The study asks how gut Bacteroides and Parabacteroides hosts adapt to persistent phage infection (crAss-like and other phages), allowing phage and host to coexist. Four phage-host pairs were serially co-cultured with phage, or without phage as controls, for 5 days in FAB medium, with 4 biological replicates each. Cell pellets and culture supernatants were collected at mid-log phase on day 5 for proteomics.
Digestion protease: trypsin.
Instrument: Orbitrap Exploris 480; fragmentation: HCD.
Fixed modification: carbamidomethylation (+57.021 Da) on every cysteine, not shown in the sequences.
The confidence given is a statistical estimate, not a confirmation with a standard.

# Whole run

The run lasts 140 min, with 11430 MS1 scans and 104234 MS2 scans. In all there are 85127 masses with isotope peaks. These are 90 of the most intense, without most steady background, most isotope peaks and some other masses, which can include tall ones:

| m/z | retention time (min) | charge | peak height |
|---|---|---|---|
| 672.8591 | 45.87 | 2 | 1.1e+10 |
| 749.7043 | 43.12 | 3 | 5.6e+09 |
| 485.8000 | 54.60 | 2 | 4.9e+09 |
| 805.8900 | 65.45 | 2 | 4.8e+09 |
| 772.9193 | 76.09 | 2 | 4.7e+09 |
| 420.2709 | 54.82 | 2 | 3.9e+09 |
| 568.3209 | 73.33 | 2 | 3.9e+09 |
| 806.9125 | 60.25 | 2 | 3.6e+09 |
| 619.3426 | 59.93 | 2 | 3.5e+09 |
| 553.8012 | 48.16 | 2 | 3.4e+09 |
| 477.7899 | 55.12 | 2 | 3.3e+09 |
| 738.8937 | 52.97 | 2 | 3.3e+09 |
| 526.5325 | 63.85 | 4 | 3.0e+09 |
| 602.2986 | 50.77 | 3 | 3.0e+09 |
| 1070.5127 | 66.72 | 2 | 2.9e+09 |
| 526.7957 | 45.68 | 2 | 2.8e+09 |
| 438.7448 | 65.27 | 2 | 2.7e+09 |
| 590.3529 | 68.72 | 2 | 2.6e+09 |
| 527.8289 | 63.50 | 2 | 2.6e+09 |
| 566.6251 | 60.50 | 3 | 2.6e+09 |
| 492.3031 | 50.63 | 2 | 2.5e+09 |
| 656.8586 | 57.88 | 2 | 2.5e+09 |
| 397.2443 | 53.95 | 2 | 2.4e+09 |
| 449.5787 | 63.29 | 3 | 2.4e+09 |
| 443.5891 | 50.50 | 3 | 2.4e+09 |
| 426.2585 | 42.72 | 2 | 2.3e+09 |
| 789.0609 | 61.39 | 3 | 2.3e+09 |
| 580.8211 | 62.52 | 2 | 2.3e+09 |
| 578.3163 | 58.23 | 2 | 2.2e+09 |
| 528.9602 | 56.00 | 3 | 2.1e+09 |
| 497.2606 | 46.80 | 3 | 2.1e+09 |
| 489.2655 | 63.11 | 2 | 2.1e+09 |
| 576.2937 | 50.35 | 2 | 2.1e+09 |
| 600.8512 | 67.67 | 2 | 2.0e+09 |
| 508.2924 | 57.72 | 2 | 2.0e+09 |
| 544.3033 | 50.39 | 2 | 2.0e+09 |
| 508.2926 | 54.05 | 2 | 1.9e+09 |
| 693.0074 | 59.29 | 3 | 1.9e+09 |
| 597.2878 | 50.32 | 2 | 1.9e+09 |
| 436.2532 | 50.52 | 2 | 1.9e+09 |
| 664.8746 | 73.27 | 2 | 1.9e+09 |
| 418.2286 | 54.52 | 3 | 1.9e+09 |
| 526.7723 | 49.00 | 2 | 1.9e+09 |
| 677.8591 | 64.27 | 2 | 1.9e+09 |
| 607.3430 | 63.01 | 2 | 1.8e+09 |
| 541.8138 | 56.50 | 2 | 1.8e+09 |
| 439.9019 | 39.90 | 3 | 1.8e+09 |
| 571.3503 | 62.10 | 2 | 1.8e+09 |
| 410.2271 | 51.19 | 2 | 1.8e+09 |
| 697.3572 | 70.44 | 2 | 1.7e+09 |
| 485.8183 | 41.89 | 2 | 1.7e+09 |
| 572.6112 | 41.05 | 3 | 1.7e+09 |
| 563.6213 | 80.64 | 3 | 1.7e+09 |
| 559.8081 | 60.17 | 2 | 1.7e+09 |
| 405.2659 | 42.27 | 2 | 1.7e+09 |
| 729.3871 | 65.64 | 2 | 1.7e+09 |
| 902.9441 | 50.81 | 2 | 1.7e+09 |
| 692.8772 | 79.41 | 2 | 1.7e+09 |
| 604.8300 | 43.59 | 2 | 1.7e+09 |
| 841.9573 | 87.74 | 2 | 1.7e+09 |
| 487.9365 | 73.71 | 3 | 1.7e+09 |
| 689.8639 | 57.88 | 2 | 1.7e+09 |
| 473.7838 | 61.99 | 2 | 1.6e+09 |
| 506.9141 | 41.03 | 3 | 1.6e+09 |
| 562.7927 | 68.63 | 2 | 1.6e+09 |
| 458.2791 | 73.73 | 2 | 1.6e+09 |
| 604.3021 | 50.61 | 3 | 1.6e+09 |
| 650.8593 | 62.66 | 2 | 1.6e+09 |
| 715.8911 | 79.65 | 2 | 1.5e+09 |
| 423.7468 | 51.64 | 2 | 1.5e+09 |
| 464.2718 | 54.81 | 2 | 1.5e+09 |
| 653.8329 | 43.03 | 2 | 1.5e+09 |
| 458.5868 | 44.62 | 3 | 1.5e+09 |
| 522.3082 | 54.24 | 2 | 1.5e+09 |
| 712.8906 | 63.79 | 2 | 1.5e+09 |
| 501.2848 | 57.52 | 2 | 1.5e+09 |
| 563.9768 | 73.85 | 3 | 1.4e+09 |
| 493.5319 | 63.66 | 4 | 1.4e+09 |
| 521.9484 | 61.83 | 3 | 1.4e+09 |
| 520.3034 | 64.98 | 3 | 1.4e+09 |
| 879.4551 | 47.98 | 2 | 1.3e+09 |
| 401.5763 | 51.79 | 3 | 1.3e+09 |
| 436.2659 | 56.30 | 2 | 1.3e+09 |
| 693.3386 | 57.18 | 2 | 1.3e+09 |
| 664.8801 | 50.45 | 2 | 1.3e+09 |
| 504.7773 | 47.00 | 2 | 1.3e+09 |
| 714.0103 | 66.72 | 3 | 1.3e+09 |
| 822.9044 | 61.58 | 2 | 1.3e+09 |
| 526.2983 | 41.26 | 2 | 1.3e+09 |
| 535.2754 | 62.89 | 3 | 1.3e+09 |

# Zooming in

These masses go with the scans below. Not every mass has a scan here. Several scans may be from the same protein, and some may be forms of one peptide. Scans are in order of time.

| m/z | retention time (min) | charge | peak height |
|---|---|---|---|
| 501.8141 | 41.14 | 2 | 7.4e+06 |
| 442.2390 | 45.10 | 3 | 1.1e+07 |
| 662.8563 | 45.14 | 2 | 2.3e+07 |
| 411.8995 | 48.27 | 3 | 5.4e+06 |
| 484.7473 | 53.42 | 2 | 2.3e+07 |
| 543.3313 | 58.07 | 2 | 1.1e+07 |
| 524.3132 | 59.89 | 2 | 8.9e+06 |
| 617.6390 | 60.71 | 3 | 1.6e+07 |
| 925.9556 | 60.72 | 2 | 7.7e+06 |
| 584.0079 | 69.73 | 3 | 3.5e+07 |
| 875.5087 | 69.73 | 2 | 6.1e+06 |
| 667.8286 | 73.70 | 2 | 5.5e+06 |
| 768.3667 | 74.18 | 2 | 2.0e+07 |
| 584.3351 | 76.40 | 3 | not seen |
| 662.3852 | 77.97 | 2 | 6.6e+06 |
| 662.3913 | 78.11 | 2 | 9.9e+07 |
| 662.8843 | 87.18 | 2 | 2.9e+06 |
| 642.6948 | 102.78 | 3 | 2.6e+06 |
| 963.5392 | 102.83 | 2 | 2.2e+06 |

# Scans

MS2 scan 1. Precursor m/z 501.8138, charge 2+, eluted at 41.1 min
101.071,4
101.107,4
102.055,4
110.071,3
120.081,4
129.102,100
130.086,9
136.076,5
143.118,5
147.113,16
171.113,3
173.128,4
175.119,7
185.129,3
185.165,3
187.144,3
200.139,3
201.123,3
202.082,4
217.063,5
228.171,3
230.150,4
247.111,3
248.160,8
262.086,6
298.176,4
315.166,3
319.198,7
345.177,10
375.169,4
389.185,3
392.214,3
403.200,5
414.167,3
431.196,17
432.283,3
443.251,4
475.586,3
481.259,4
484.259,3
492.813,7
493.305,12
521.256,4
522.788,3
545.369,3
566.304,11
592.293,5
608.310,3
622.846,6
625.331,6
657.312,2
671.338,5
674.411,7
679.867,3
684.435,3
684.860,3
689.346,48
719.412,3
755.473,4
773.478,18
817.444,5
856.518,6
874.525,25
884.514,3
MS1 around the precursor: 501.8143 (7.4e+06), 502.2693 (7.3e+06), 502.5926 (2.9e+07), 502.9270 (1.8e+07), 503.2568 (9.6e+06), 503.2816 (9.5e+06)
Peaks accounted for: [(147.113, "y1"), (248.160, "y2"), (319.198, "y3"), (432.283, "y4"), (545.369, "y5"), (674.411, "y6"), (773.478, "y7"), (874.525, "y8"), (230.150, "b2"), (684.435, "b6"), (755.473, "b7"), (856.518, "b8"), (129.102, "y1-H2O"), (130.086, "y1-NH3"), (101.107, "a1"), (492.813, "prec-H2O(2+)"), (493.305, "prec-NH3(2+)"), (443.251, "internal TVEL"), (102.055, "immonium E")]
Ranked matches:
- KTVELIATK	very strong
Source protein: 2-C-methyl-D-erythritol 2,4-cyclodiphosphate synthase (ispF, A0A4Q5HC06, Bacteroides intestinalis)
Apparently also in the isolation window: M(+15.99)NLSNLKPAEGSTK/3 at m/z 502.59, with b2 262.086, b3 375.169, y4 392.214, y5 521.256, y6 592.293, y7 689.346, y8 817.444

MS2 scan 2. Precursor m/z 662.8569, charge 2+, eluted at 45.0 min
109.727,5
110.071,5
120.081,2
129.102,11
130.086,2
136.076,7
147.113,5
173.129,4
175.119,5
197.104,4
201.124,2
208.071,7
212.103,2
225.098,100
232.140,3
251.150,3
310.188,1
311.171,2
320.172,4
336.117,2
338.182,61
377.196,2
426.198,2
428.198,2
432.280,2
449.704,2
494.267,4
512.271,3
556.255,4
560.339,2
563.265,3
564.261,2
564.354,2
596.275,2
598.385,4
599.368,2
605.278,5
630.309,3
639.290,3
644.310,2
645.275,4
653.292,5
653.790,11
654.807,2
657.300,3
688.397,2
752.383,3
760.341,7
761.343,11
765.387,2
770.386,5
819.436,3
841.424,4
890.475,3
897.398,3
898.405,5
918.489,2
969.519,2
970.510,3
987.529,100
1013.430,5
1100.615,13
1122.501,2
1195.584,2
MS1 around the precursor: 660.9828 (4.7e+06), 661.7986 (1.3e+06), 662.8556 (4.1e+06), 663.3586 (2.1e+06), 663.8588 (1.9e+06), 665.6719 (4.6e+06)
Peaks accounted for: [(147.113, "y1"), (432.280, "y4"), (560.339, "y5"), (688.397, "y6"), (819.436, "y7"), (890.475, "y8"), (987.529, "y9"), (494.267, "y9(2+)"), (1100.615, "y10"), (225.098, "b2"), (338.182, "b3"), (129.102, "y1-H2O"), (130.086, "y1-NH3"), (201.124, "y2-NH3"), (969.519, "y9-H2O"), (970.510, "y9-NH3"), (320.172, "b3-H2O"), (197.104, "a2"), (310.188, "a3"), (251.150, "internal HI"), (428.198, "internal PAMQ"), (556.255, "internal PAMQQ"), (657.300, "internal PAMQQT"), (110.071, "immonium H")]
Ranked matches:
- SHIPAMQQTLAK	very strong
Source protein: 2-C-methyl-D-erythritol 2,4-cyclodiphosphate synthase (ispF, A0A4Q5HC06, Bacteroides intestinalis)

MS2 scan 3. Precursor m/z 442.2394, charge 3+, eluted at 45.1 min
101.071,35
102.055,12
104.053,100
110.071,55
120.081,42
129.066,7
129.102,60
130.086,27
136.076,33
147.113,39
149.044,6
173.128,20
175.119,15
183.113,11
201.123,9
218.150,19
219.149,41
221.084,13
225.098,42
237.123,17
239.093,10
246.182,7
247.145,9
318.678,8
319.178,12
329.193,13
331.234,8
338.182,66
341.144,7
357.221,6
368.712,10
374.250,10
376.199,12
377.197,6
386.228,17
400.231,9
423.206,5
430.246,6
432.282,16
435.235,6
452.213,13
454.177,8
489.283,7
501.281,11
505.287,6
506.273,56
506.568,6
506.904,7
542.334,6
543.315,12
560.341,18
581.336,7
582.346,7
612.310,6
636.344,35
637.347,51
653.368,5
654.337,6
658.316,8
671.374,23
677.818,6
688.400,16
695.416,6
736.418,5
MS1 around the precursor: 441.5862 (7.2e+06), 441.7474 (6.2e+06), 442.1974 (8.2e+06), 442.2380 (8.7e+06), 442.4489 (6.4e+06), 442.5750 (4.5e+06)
Same neutral mass as scan 2, at another charge and at about the same time. Recurring here: that scan's b2, b3, y1, y4, y5 and y6.
Peaks accounted for: [(147.113, "y1"), (218.150, "y2"), (331.234, "y3"), (432.282, "y4"), (560.341, "y5"), (688.400, "y6"), (225.098, "b2"), (338.182, "b3"), (435.235, "b4"), (506.273, "b5"), (129.102, "y1-H2O"), (130.086, "y1-NH3"), (201.123, "y2-NH3"), (542.334, "y5-H2O"), (543.315, "y5-NH3"), (671.374, "y6-NH3"), (101.071, "immonium Q"), (104.053, "immonium M"), (110.071, "immonium H")]
Ranked matches:
- SHIPAMQQTLAK	very strong
Source protein: 2-C-methyl-D-erythritol 2,4-cyclodiphosphate synthase (ispF, A0A4Q5HC06, Bacteroides intestinalis)

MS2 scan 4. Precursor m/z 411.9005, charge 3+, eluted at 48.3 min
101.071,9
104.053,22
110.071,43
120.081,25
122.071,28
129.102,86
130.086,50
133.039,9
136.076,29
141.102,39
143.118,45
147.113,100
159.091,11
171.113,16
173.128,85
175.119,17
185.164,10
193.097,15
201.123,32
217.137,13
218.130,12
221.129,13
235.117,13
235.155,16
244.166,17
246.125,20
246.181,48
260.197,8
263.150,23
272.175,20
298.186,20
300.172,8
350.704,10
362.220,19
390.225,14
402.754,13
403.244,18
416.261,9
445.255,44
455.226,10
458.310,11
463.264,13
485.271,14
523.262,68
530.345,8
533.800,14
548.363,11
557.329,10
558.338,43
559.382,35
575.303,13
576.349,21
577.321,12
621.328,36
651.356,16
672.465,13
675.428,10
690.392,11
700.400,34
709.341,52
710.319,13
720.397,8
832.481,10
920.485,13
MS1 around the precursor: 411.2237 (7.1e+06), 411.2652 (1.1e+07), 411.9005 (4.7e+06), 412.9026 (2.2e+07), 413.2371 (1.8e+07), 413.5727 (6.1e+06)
Peaks accounted for: [(147.113, "y1"), (246.181, "y2"), (700.400, "y7"), (350.704, "y7(2+)"), (920.485, "y9"), (201.123, "b2"), (129.102, "y1-H2O"), (130.086, "y1-NH3"), (173.128, "a2"), (455.226, "internal PGKGD"), (136.076, "immonium Y")]
Ranked matches:
- LSIGYPGKGDVK	strong
Source protein: ABC transporter, ATP-binding protein (HMPREF2531_01379, A0A139LPT3, Bacteroides intestinalis)

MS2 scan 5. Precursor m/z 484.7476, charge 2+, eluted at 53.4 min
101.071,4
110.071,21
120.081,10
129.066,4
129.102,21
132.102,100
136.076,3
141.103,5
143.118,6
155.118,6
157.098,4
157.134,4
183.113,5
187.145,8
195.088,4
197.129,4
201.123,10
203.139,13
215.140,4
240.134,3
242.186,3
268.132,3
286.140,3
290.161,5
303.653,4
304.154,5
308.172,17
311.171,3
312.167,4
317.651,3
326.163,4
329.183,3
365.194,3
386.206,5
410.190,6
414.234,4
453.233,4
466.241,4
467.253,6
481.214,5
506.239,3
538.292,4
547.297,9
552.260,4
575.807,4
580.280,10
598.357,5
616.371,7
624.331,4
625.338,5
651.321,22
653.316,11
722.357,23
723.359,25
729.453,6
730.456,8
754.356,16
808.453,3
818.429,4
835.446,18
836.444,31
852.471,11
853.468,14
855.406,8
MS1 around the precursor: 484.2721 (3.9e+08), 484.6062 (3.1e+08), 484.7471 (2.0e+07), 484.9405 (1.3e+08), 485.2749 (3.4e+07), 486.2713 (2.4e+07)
Peaks accounted for: [(506.239, "y4"), (653.316, "y5"), (754.356, "y6"), (855.406, "y7"), (215.140, "b2"), (197.129, "b2-H2O"), (187.145, "a2"), (120.081, "immonium F")]
Ranked matches:
- ITTFEAMR	strong
Source protein: 4-hydroxy-tetrahydrodipicolinate synthase (dapA, A0A415AFR5, Bacteroides intestinalis)
Apparently also in the isolation window: AVHGTNAALKEVGAL/3 at m/z 484.27, with y1 132.102, y2 203.139, b3 308.172, b4 365.194, b5 466.241, y6 616.371, b7 651.321, b8 722.357, y7 729.453, b9 835.446

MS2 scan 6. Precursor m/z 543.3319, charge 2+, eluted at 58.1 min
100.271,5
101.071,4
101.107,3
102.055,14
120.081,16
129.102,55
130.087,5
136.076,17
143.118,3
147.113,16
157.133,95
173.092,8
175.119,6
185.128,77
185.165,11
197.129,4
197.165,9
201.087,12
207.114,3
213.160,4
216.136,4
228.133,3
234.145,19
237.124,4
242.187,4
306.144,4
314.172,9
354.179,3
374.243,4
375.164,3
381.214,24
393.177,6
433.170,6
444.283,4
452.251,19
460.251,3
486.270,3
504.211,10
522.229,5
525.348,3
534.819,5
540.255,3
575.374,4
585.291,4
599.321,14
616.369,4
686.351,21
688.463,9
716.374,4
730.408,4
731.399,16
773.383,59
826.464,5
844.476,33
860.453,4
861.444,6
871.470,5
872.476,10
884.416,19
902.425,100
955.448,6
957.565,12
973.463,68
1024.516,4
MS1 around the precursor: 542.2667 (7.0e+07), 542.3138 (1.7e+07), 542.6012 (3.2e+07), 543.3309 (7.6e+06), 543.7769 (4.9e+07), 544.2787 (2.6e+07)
Peaks accounted for: [(147.113, "y1"), (374.243, "y3"), (616.369, "y5"), (731.399, "y6"), (844.476, "y7"), (957.565, "y8"), (242.187, "b2"), (826.464, "b7"), (129.102, "y1-H2O"), (130.087, "y1-NH3"), (101.107, "a1"), (534.819, "prec-NH3(2+)"), (102.055, "immonium E")]
Ranked matches:
- KILDELNIK	strong
Source protein: 4-hydroxy-tetrahydrodipicolinate synthase (dapA, A0A415AFR5, Bacteroides intestinalis)
Apparently also in the isolation window: LAESSFAFSK/2 at m/z 543.78, with b2 185.128, y2 234.145, b3 314.172, y3 381.214, y4 452.251, y5 599.321, y6 686.351, y7 773.383, y8 902.425, y9 973.463

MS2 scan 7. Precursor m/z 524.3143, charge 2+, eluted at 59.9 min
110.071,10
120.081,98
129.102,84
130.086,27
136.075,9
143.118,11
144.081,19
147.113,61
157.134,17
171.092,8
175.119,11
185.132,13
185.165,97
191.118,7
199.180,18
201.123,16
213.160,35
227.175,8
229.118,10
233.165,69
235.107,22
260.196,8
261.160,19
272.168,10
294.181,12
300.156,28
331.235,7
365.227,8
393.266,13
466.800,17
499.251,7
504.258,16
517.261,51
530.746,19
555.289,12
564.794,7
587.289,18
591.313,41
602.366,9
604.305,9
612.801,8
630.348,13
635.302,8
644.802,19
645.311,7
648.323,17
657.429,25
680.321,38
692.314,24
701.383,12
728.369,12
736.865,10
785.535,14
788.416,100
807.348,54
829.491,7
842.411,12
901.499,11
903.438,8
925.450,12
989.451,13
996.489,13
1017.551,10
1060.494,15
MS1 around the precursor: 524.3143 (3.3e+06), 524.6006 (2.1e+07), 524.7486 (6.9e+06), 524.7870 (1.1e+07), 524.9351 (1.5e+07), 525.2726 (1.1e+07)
Peaks accounted for: [(147.113, "y1"), (260.196, "y2"), (331.235, "y3"), (657.429, "y6"), (393.266, "y7(2+)"), (466.800, "y8(2+)"), (604.305, "b5"), (129.102, "y1-H2O"), (130.086, "y1-NH3"), (587.289, "b5-NH3"), (235.107, "a2"), (120.081, "immonium F")]
Ranked matches:
- DFKNVIAIK	very strong
Source protein: 4-hydroxy-tetrahydrodipicolinate synthase (dapA, A0A415AFR5, Bacteroides intestinalis)
Apparently also in the isolation window: VLADLAM(+15.99)NHPEAFK/3 at m/z 524.60, with b2 213.160, y2 294.181, y5 591.313, y6 728.369, y7 842.411, y8 989.451, y9 1060.494

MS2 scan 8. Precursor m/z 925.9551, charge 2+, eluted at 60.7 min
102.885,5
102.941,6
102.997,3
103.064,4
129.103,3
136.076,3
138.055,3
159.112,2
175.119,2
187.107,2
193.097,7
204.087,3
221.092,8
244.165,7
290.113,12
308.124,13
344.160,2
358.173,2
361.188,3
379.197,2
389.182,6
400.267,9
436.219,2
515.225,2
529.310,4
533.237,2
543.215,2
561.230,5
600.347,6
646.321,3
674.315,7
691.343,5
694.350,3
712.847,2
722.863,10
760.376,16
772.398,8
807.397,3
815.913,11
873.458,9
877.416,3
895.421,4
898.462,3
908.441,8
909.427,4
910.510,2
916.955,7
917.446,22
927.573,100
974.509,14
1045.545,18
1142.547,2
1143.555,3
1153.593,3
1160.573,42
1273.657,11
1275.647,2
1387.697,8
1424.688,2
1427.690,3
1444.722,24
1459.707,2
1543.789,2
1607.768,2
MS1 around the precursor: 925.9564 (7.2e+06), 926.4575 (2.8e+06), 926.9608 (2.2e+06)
Peaks accounted for: [(244.165, "y2"), (400.267, "y3"), (529.310, "y4"), (600.347, "y5"), (760.376, "y6"), (873.458, "y7"), (974.509, "y8"), (1045.545, "y9"), (1160.573, "y10"), (1273.657, "y11"), (1387.697, "y12"), (694.350, "y12(2+)"), (1444.722, "y13"), (722.863, "y13(2+)"), (1543.789, "y14"), (772.398, "y14(2+)"), (815.913, "y15(2+)"), (221.092, "b2"), (308.124, "b3"), (691.343, "b7"), (129.103, "y1-H2O"), (1143.555, "y10-NH3"), (1427.690, "y13-NH3"), (807.397, "y15-NH3(2+)"), (290.113, "b3-H2O"), (389.182, "b4-H2O"), (561.230, "b6-NH3"), (674.315, "b7-NH3"), (193.097, "a2"), (916.955, "prec-H2O(2+)"), (917.446, "prec-NH3(2+)"), (159.112, "internal SV-CO"), (187.107, "internal SV"), (358.173, "internal SVGN"), (136.076, "immonium Y")]
Ranked matches:
- GYSVGNIDATICAERPK	very strong
Source protein: 2-C-methyl-D-erythritol 2,4-cyclodiphosphate synthase (ispF, A0A4Q5HC06, Bacteroides intestinalis)

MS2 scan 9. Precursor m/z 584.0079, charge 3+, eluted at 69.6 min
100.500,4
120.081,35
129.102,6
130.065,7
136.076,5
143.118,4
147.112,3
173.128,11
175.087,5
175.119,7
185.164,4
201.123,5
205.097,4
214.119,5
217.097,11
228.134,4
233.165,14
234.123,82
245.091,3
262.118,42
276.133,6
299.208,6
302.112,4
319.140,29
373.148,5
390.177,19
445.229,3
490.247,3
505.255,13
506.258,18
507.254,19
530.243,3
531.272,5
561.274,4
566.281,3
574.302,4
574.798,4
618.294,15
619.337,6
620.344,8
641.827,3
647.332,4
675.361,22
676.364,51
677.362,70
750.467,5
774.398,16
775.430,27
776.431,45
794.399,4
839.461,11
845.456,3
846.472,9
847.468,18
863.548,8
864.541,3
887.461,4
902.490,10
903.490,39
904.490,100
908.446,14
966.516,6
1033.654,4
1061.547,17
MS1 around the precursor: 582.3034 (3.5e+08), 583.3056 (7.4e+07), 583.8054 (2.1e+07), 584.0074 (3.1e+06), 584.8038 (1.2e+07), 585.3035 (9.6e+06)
Peaks accounted for: [(175.119, "y1"), (561.274, "y5"), (618.294, "y6"), (774.398, "y8"), (887.461, "y9"), (214.119, "b2"), (750.467, "b7"), (863.548, "b8"), (1033.654, "b10"), (620.344, "b6-NH3")]
Ranked matches:
- VNGRIPILLGVGGNNTR	strong
Source protein: 4-hydroxy-tetrahydrodipicolinate synthase (dapA, A0A415AFR5, Bacteroides intestinalis)

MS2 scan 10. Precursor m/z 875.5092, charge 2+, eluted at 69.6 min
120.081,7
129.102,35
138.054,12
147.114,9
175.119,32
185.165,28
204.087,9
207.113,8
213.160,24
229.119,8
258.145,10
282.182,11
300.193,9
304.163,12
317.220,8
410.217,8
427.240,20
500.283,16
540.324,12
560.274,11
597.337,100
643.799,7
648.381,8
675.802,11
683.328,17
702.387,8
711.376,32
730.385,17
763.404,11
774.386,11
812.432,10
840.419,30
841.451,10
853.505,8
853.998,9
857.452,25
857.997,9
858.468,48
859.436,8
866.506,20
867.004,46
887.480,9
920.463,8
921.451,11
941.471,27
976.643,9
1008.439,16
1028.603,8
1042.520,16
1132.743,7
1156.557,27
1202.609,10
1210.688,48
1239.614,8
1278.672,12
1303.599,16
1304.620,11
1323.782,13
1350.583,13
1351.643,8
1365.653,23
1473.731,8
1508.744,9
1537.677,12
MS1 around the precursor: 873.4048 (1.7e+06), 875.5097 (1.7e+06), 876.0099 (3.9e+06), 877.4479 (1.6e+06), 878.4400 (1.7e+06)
Same neutral mass as scan 9, at another charge and at about the same time. Recurring here: that scan's y1, y8 and y9.
Peaks accounted for: [(175.119, "y1"), (774.386, "y8"), (887.480, "y9"), (1210.688, "y12"), (1323.782, "y13"), (427.240, "b4"), (540.324, "b5"), (976.643, "b9"), (1132.743, "b11"), (597.337, "y12-NH3(2+)"), (410.217, "b4-NH3"), (866.506, "prec-H2O(2+)"), (867.004, "prec-NH3(2+)")]
Ranked matches:
- VNGRIPILLGVGGNNTR	strong
Source protein: 4-hydroxy-tetrahydrodipicolinate synthase (dapA, A0A415AFR5, Bacteroides intestinalis)

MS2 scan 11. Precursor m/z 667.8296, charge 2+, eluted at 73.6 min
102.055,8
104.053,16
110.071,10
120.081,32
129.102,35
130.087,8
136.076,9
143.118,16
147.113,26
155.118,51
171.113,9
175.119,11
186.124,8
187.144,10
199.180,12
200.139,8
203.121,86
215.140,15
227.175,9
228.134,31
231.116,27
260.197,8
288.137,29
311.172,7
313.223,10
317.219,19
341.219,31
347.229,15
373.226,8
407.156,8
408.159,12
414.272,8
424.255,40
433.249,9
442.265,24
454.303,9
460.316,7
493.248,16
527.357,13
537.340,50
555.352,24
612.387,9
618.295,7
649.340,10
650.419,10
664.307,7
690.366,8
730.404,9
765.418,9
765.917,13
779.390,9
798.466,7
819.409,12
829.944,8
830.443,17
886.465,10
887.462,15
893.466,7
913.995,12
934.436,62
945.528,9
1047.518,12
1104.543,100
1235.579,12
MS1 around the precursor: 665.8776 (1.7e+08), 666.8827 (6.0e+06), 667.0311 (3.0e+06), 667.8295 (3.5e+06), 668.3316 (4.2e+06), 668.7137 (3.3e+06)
Peaks accounted for: [(147.113, "y1"), (260.197, "y2"), (347.229, "y3"), (460.316, "y4"), (690.366, "y6"), (819.409, "y7"), (934.436, "y8"), (1047.518, "y9"), (1104.543, "y10"), (1235.579, "y11"), (618.295, "y11(2+)"), (231.116, "b2"), (288.137, "b3"), (129.102, "y1-H2O"), (130.087, "y1-NH3"), (203.121, "a2"), (102.055, "immonium E"), (104.053, "immonium M")]
Ranked matches:
- VMGIDEDDISIK	very strong
Source protein: 2-C-methyl-D-erythritol 2,4-cyclodiphosphate synthase (ispF, A0A4Q5HC06, Bacteroides intestinalis)

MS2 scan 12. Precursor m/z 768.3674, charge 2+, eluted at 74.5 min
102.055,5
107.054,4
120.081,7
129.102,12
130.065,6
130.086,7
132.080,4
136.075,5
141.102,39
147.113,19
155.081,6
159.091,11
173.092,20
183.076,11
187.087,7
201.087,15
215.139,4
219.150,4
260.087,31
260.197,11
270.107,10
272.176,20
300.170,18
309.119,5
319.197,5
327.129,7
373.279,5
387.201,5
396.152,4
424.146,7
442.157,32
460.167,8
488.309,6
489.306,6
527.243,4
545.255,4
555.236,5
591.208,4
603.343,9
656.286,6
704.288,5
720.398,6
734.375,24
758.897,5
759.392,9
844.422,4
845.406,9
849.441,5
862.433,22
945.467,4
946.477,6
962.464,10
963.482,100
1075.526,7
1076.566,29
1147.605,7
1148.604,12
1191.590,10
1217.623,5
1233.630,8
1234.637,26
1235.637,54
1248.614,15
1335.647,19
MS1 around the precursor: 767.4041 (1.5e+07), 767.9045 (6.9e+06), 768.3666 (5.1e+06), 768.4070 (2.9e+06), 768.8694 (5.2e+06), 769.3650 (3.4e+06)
Peaks accounted for: [(147.113, "y1"), (260.197, "y2"), (373.279, "y3"), (488.309, "y4"), (734.375, "y6"), (862.433, "y7"), (963.482, "y8"), (1076.566, "y9"), (1191.590, "y10"), (1248.614, "y11"), (1335.647, "y12"), (201.087, "b2"), (460.167, "b5"), (129.102, "y1-H2O"), (130.086, "y1-NH3"), (844.422, "y7-H2O"), (845.406, "y7-NH3"), (945.467, "y8-H2O"), (183.076, "b2-H2O"), (270.107, "b3-H2O"), (327.129, "b4-H2O"), (442.157, "b5-H2O"), (555.236, "b6-H2O"), (656.286, "b7-H2O"), (102.055, "a1"), (173.092, "a2"), (215.139, "internal IT"), (260.087, "internal SGD")]
Ranked matches:
- EASGDITQMDDIIK	very strong
Source protein: 4-hydroxy-tetrahydrodipicolinate synthase (dapA, A0A415AFR5, Bacteroides intestinalis)
Apparently also in the isolation window: IWSALNETEGLTAK/2 at m/z 766.90, with b2 300.170, y3 319.197, b3 387.201, y5 489.306, y12 1233.630

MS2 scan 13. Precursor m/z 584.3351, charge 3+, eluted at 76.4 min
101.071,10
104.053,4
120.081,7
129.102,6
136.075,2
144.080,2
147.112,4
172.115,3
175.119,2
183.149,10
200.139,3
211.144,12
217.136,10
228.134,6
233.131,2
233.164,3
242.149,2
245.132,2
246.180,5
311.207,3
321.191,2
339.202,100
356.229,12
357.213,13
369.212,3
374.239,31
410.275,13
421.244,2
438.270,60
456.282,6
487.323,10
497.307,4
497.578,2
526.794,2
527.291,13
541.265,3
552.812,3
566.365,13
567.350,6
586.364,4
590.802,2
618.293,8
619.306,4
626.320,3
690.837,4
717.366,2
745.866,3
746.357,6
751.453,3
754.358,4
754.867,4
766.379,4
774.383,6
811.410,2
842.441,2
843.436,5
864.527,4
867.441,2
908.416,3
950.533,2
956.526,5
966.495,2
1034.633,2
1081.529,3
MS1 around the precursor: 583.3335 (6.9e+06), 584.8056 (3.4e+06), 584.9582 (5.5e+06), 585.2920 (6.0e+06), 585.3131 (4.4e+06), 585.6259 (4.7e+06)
Peaks accounted for: [(175.119, "y1"), (618.293, "y6"), (717.366, "y7"), (774.383, "y8"), (864.527, "b8"), (1034.633, "b10"), (567.350, "b11(2+)")]
Ranked matches:
- VN(+0.98)GRIPILLGVGGNNTR	weak
Source protein: 4-hydroxy-tetrahydrodipicolinate synthase (dapA, A0A415AFR5, Bacteroides intestinalis), if the peptide is right

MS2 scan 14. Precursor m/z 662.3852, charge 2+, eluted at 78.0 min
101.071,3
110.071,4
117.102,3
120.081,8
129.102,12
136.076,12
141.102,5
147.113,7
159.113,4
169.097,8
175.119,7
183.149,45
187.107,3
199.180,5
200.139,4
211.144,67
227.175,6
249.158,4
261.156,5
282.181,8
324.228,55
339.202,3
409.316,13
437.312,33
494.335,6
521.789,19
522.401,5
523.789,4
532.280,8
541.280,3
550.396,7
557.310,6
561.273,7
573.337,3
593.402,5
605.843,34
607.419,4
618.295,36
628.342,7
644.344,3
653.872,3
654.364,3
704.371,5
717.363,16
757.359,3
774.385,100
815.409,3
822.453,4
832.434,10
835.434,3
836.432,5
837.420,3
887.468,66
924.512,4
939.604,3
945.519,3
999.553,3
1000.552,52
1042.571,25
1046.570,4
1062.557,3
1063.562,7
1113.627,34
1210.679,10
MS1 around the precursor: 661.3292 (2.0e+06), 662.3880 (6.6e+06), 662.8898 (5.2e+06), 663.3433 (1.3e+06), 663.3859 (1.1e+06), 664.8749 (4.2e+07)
Relative to scan 9, this peptide measures about 426.25 Da lighter. Shared peaks include that scan's y1, y5, y6, y8 and y9. Moved by the same mass: that scan's b7 to 324.228 (b3 here), b8 to 437.312 (b4 here), b10 to 607.419 (b6 here).
Peaks accounted for: [(175.119, "y1"), (561.273, "y5"), (618.295, "y6"), (717.363, "y7"), (774.385, "y8"), (887.468, "y9"), (1000.552, "y10"), (1113.627, "y11"), (1210.679, "y12"), (605.843, "y12(2+)"), (211.144, "b2"), (324.228, "b3"), (437.312, "b4"), (550.396, "b5"), (607.419, "b6"), (757.359, "y8-NH3"), (183.149, "a2"), (409.316, "a4"), (522.401, "a5"), (653.872, "prec-NH3(2+)"), (199.180, "internal IL-CO"), (227.175, "internal IL"), (494.335, "internal PILLG"), (593.402, "internal PILLGV")]
Ranked matches:
- IPILLGVGGNNTR	strong
Source protein: 4-hydroxy-tetrahydrodipicolinate synthase (dapA, A0A415AFR5, Bacteroides intestinalis)
Apparently also in the isolation window: LPAPIQMALQNK/2 at m/z 662.38, with y1 147.113, y2 261.156, b3 282.181, y5 573.337, y6 704.371, b8 822.453, y7 832.434, y8 945.519, y9 1042.571

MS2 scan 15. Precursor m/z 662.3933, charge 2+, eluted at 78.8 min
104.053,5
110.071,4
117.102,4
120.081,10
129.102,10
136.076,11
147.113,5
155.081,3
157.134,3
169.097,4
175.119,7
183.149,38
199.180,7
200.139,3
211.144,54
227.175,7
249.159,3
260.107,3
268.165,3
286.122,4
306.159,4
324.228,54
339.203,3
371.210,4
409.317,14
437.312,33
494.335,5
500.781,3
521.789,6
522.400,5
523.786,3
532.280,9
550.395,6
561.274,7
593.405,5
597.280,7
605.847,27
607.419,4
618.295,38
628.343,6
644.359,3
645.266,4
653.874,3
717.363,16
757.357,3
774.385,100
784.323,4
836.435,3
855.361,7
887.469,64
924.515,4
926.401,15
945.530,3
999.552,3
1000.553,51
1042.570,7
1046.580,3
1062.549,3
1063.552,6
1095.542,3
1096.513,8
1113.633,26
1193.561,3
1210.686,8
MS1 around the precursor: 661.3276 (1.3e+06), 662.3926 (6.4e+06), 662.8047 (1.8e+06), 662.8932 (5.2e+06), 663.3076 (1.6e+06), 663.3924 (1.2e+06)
The same precursor as scan 14. The peaks in common include scan 14's y6, y7, y8, y9, y10, y11, y12 and y12(2+).
Peaks accounted for: [(175.119, "y1"), (561.274, "y5"), (618.295, "y6"), (717.363, "y7"), (774.385, "y8"), (887.469, "y9"), (1000.553, "y10"), (500.781, "y10(2+)"), (1113.633, "y11"), (1210.686, "y12"), (605.847, "y12(2+)"), (211.144, "b2"), (324.228, "b3"), (437.312, "b4"), (550.395, "b5"), (607.419, "b6"), (757.357, "y8-NH3"), (183.149, "a2"), (409.317, "a4"), (522.400, "a5"), (653.874, "prec-NH3(2+)"), (199.180, "internal IL-CO"), (227.175, "internal IL"), (494.335, "internal PILLG"), (593.405, "internal PILLGV")]
Ranked matches:
- IPILLGVGGNNTR	very strong
Source protein: 4-hydroxy-tetrahydrodipicolinate synthase (dapA, A0A415AFR5, Bacteroides intestinalis)
Apparently also in the isolation window: MPGIAAFSDEMR/2 at m/z 662.80, with b3 286.122, y2 306.159, y6 784.323, y7 855.361, y8 926.401, y10 1096.513, y11 1193.561

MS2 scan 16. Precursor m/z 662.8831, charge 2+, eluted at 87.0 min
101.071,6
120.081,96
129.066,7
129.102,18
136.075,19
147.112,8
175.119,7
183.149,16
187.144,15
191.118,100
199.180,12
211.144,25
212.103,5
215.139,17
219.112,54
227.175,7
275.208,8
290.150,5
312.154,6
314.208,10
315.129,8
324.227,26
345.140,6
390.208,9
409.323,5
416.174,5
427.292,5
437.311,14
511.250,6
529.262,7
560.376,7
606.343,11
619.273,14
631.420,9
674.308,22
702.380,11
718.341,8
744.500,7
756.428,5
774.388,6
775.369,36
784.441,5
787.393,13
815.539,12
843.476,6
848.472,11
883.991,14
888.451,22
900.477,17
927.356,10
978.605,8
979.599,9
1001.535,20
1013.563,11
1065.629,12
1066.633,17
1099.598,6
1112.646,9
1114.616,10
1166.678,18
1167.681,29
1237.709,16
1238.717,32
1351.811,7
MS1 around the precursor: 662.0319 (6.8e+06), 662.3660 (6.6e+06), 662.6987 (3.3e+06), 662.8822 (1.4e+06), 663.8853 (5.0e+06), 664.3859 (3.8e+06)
Compared with scan 15, the neutral mass is about 0.98 Da heavier. Recurring here: that scan's b2, b3, b4 and y1. Shifted by that mass: scan 15's y6 to 619.273, y7 to 718.341, y8 to 775.369, y9 to 888.451, y10 to 1001.535.
Peaks accounted for: [(175.119, "y1"), (390.208, "y3"), (619.273, "y6"), (718.341, "y7"), (775.369, "y8"), (888.451, "y9"), (1001.535, "y10"), (1114.616, "y11"), (606.343, "y12(2+)"), (211.144, "b2"), (324.227, "b3"), (437.311, "b4"), (183.149, "a2")]
Ranked matches:
- IPILLGVGGN(+0.98)NTR	strong
Source protein: 4-hydroxy-tetrahydrodipicolinate synthase (dapA, A0A415AFR5, Bacteroides intestinalis)

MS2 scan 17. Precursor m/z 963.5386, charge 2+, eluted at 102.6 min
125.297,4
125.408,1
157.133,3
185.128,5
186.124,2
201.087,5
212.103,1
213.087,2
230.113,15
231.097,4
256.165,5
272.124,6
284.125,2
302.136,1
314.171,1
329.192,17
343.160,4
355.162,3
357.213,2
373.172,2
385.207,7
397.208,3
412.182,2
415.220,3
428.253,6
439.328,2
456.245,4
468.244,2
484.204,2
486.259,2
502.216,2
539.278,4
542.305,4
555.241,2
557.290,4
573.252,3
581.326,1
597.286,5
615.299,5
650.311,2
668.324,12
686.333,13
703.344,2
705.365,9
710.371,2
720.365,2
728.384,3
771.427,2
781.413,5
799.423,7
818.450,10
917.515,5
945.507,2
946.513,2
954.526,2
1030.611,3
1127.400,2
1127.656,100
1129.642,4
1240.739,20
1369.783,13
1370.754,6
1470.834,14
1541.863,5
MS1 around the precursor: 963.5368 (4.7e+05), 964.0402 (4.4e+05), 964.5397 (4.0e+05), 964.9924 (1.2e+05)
Peaks accounted for: [(329.192, "y3"), (542.305, "y5"), (705.365, "y6"), (818.450, "y7"), (917.515, "y8"), (1030.611, "y9"), (1127.656, "y10"), (1240.739, "y11"), (1369.783, "y12"), (1470.834, "y13"), (1541.863, "y14"), (771.427, "y14(2+)"), (185.128, "b2"), (256.165, "b3"), (385.207, "b4"), (456.245, "b5"), (557.290, "b6"), (686.333, "b7"), (799.423, "b8"), (539.278, "b6-H2O"), (668.324, "b7-H2O"), (781.413, "b8-H2O"), (157.133, "a2"), (357.213, "a4"), (954.526, "prec-H2O(2+)"), (201.087, "internal AE"), (213.087, "internal TE-H2O"), (231.097, "internal TE"), (272.124, "internal AEA"), (284.125, "internal EAT-H2O"), (302.136, "internal EAT"), (314.171, "internal IAE"), (373.172, "internal AEAT"), (415.220, "internal ATEL")]
Ranked matches:
- AIAEATELPIVLYNVPGR	very strong
Source protein: 4-hydroxy-tetrahydrodipicolinate synthase (dapA, A0A415AFR5, Bacteroides intestinalis)

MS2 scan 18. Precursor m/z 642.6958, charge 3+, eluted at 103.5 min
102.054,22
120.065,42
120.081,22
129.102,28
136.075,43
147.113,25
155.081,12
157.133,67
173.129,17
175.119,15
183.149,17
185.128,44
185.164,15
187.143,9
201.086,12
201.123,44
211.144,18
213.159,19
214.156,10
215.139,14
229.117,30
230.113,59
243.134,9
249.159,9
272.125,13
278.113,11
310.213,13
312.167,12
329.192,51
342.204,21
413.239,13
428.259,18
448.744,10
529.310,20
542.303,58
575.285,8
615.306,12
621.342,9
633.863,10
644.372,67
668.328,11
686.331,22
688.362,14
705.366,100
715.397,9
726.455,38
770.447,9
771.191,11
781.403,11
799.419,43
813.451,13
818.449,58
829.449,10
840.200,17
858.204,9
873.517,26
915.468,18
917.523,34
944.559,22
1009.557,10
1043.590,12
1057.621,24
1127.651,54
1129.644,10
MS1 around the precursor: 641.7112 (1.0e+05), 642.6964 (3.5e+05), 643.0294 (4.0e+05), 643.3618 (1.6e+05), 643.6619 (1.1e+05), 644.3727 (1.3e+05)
Same neutral mass as scan 17, at another charge. Shared peaks include that scan's b7, b8, y3, y5, y6, y7, y8 and y10.
Peaks accounted for: [(175.119, "y1"), (329.192, "y3"), (428.259, "y4"), (542.303, "y5"), (705.366, "y6"), (818.449, "y7"), (917.523, "y8"), (1127.651, "y10"), (185.128, "b2"), (686.331, "b7"), (799.419, "b8"), (1009.557, "b10"), (312.167, "y3-NH3"), (668.328, "b7-H2O"), (781.403, "b8-H2O"), (157.133, "a2"), (155.081, "internal PG"), (183.149, "internal LP-CO"), (185.164, "internal IV-CO"), (201.086, "internal AE"), (211.144, "internal LP"), (213.159, "internal IV"), (215.139, "internal EL-CO"), (243.134, "internal EL"), (272.125, "internal AEA"), (278.113, "internal YN"), (310.213, "internal PIV"), (102.054, "immonium E"), (136.075, "immonium Y")]
Ranked matches:
- AIAEATELPIVLYNVPGR	very strong
Source protein: 4-hydroxy-tetrahydrodipicolinate synthase (dapA, A0A415AFR5, Bacteroides intestinalis)

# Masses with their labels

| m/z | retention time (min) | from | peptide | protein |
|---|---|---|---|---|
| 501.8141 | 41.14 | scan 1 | KTVELIATK | ispF |
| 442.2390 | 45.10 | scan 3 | SHIPAMQQTLAK | ispF |
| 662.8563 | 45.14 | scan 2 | SHIPAMQQTLAK | ispF |
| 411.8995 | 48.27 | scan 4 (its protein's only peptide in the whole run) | LSIGYPGKGDVK | ABC transporter, ATP-binding protein (A0A139LPT3) (rests on one peptide) |
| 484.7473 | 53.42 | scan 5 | ITTFEAMR | dapA |
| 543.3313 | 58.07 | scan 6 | KILDELNIK | dapA |
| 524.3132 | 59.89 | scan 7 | DFKNVIAIK | dapA |
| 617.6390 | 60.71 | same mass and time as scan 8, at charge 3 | GYSVGNIDATICAERPK | ispF |
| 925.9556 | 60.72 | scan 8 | GYSVGNIDATICAERPK | ispF |
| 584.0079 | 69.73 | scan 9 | VNGRIPILLGVGGNNTR | dapA |
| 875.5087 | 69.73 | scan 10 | VNGRIPILLGVGGNNTR | dapA |
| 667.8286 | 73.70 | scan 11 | VMGIDEDDISIK | ispF |
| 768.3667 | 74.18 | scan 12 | EASGDITQMDDIIK | dapA |
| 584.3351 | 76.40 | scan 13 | VN(+0.98)GRIPILLGVGGNNTR (only a guess) | dapA, if the peptide is right |
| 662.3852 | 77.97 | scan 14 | IPILLGVGGNNTR | dapA |
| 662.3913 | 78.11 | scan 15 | IPILLGVGGNNTR | dapA |
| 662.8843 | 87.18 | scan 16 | IPILLGVGGN(+0.98)NTR | dapA |
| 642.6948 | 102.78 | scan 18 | AIAEATELPIVLYNVPGR | dapA |
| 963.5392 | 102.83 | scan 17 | AIAEATELPIVLYNVPGR | dapA |

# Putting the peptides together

- Scans 1, 2, 3, 8 and 11: 4 peptides of 2-C-methyl-D-erythritol 2,4-cyclodiphosphate synthase (ispF, A0A4Q5HC06, Bacteroides intestinalis). These scans cover residues 81-106 and 109-132 of its 159 residues.
- Scans 5, 6, 7, 9, 10, 12, 14, 15, 16, 17 and 18: 7 peptides of 4-hydroxy-tetrahydrodipicolinate synthase (dapA, A0A415AFR5, Bacteroides intestinalis). These scans cover residues 71-87, 125-142, 158-180 and 280-296 of its 297 residues. Scan 13 may belong here too.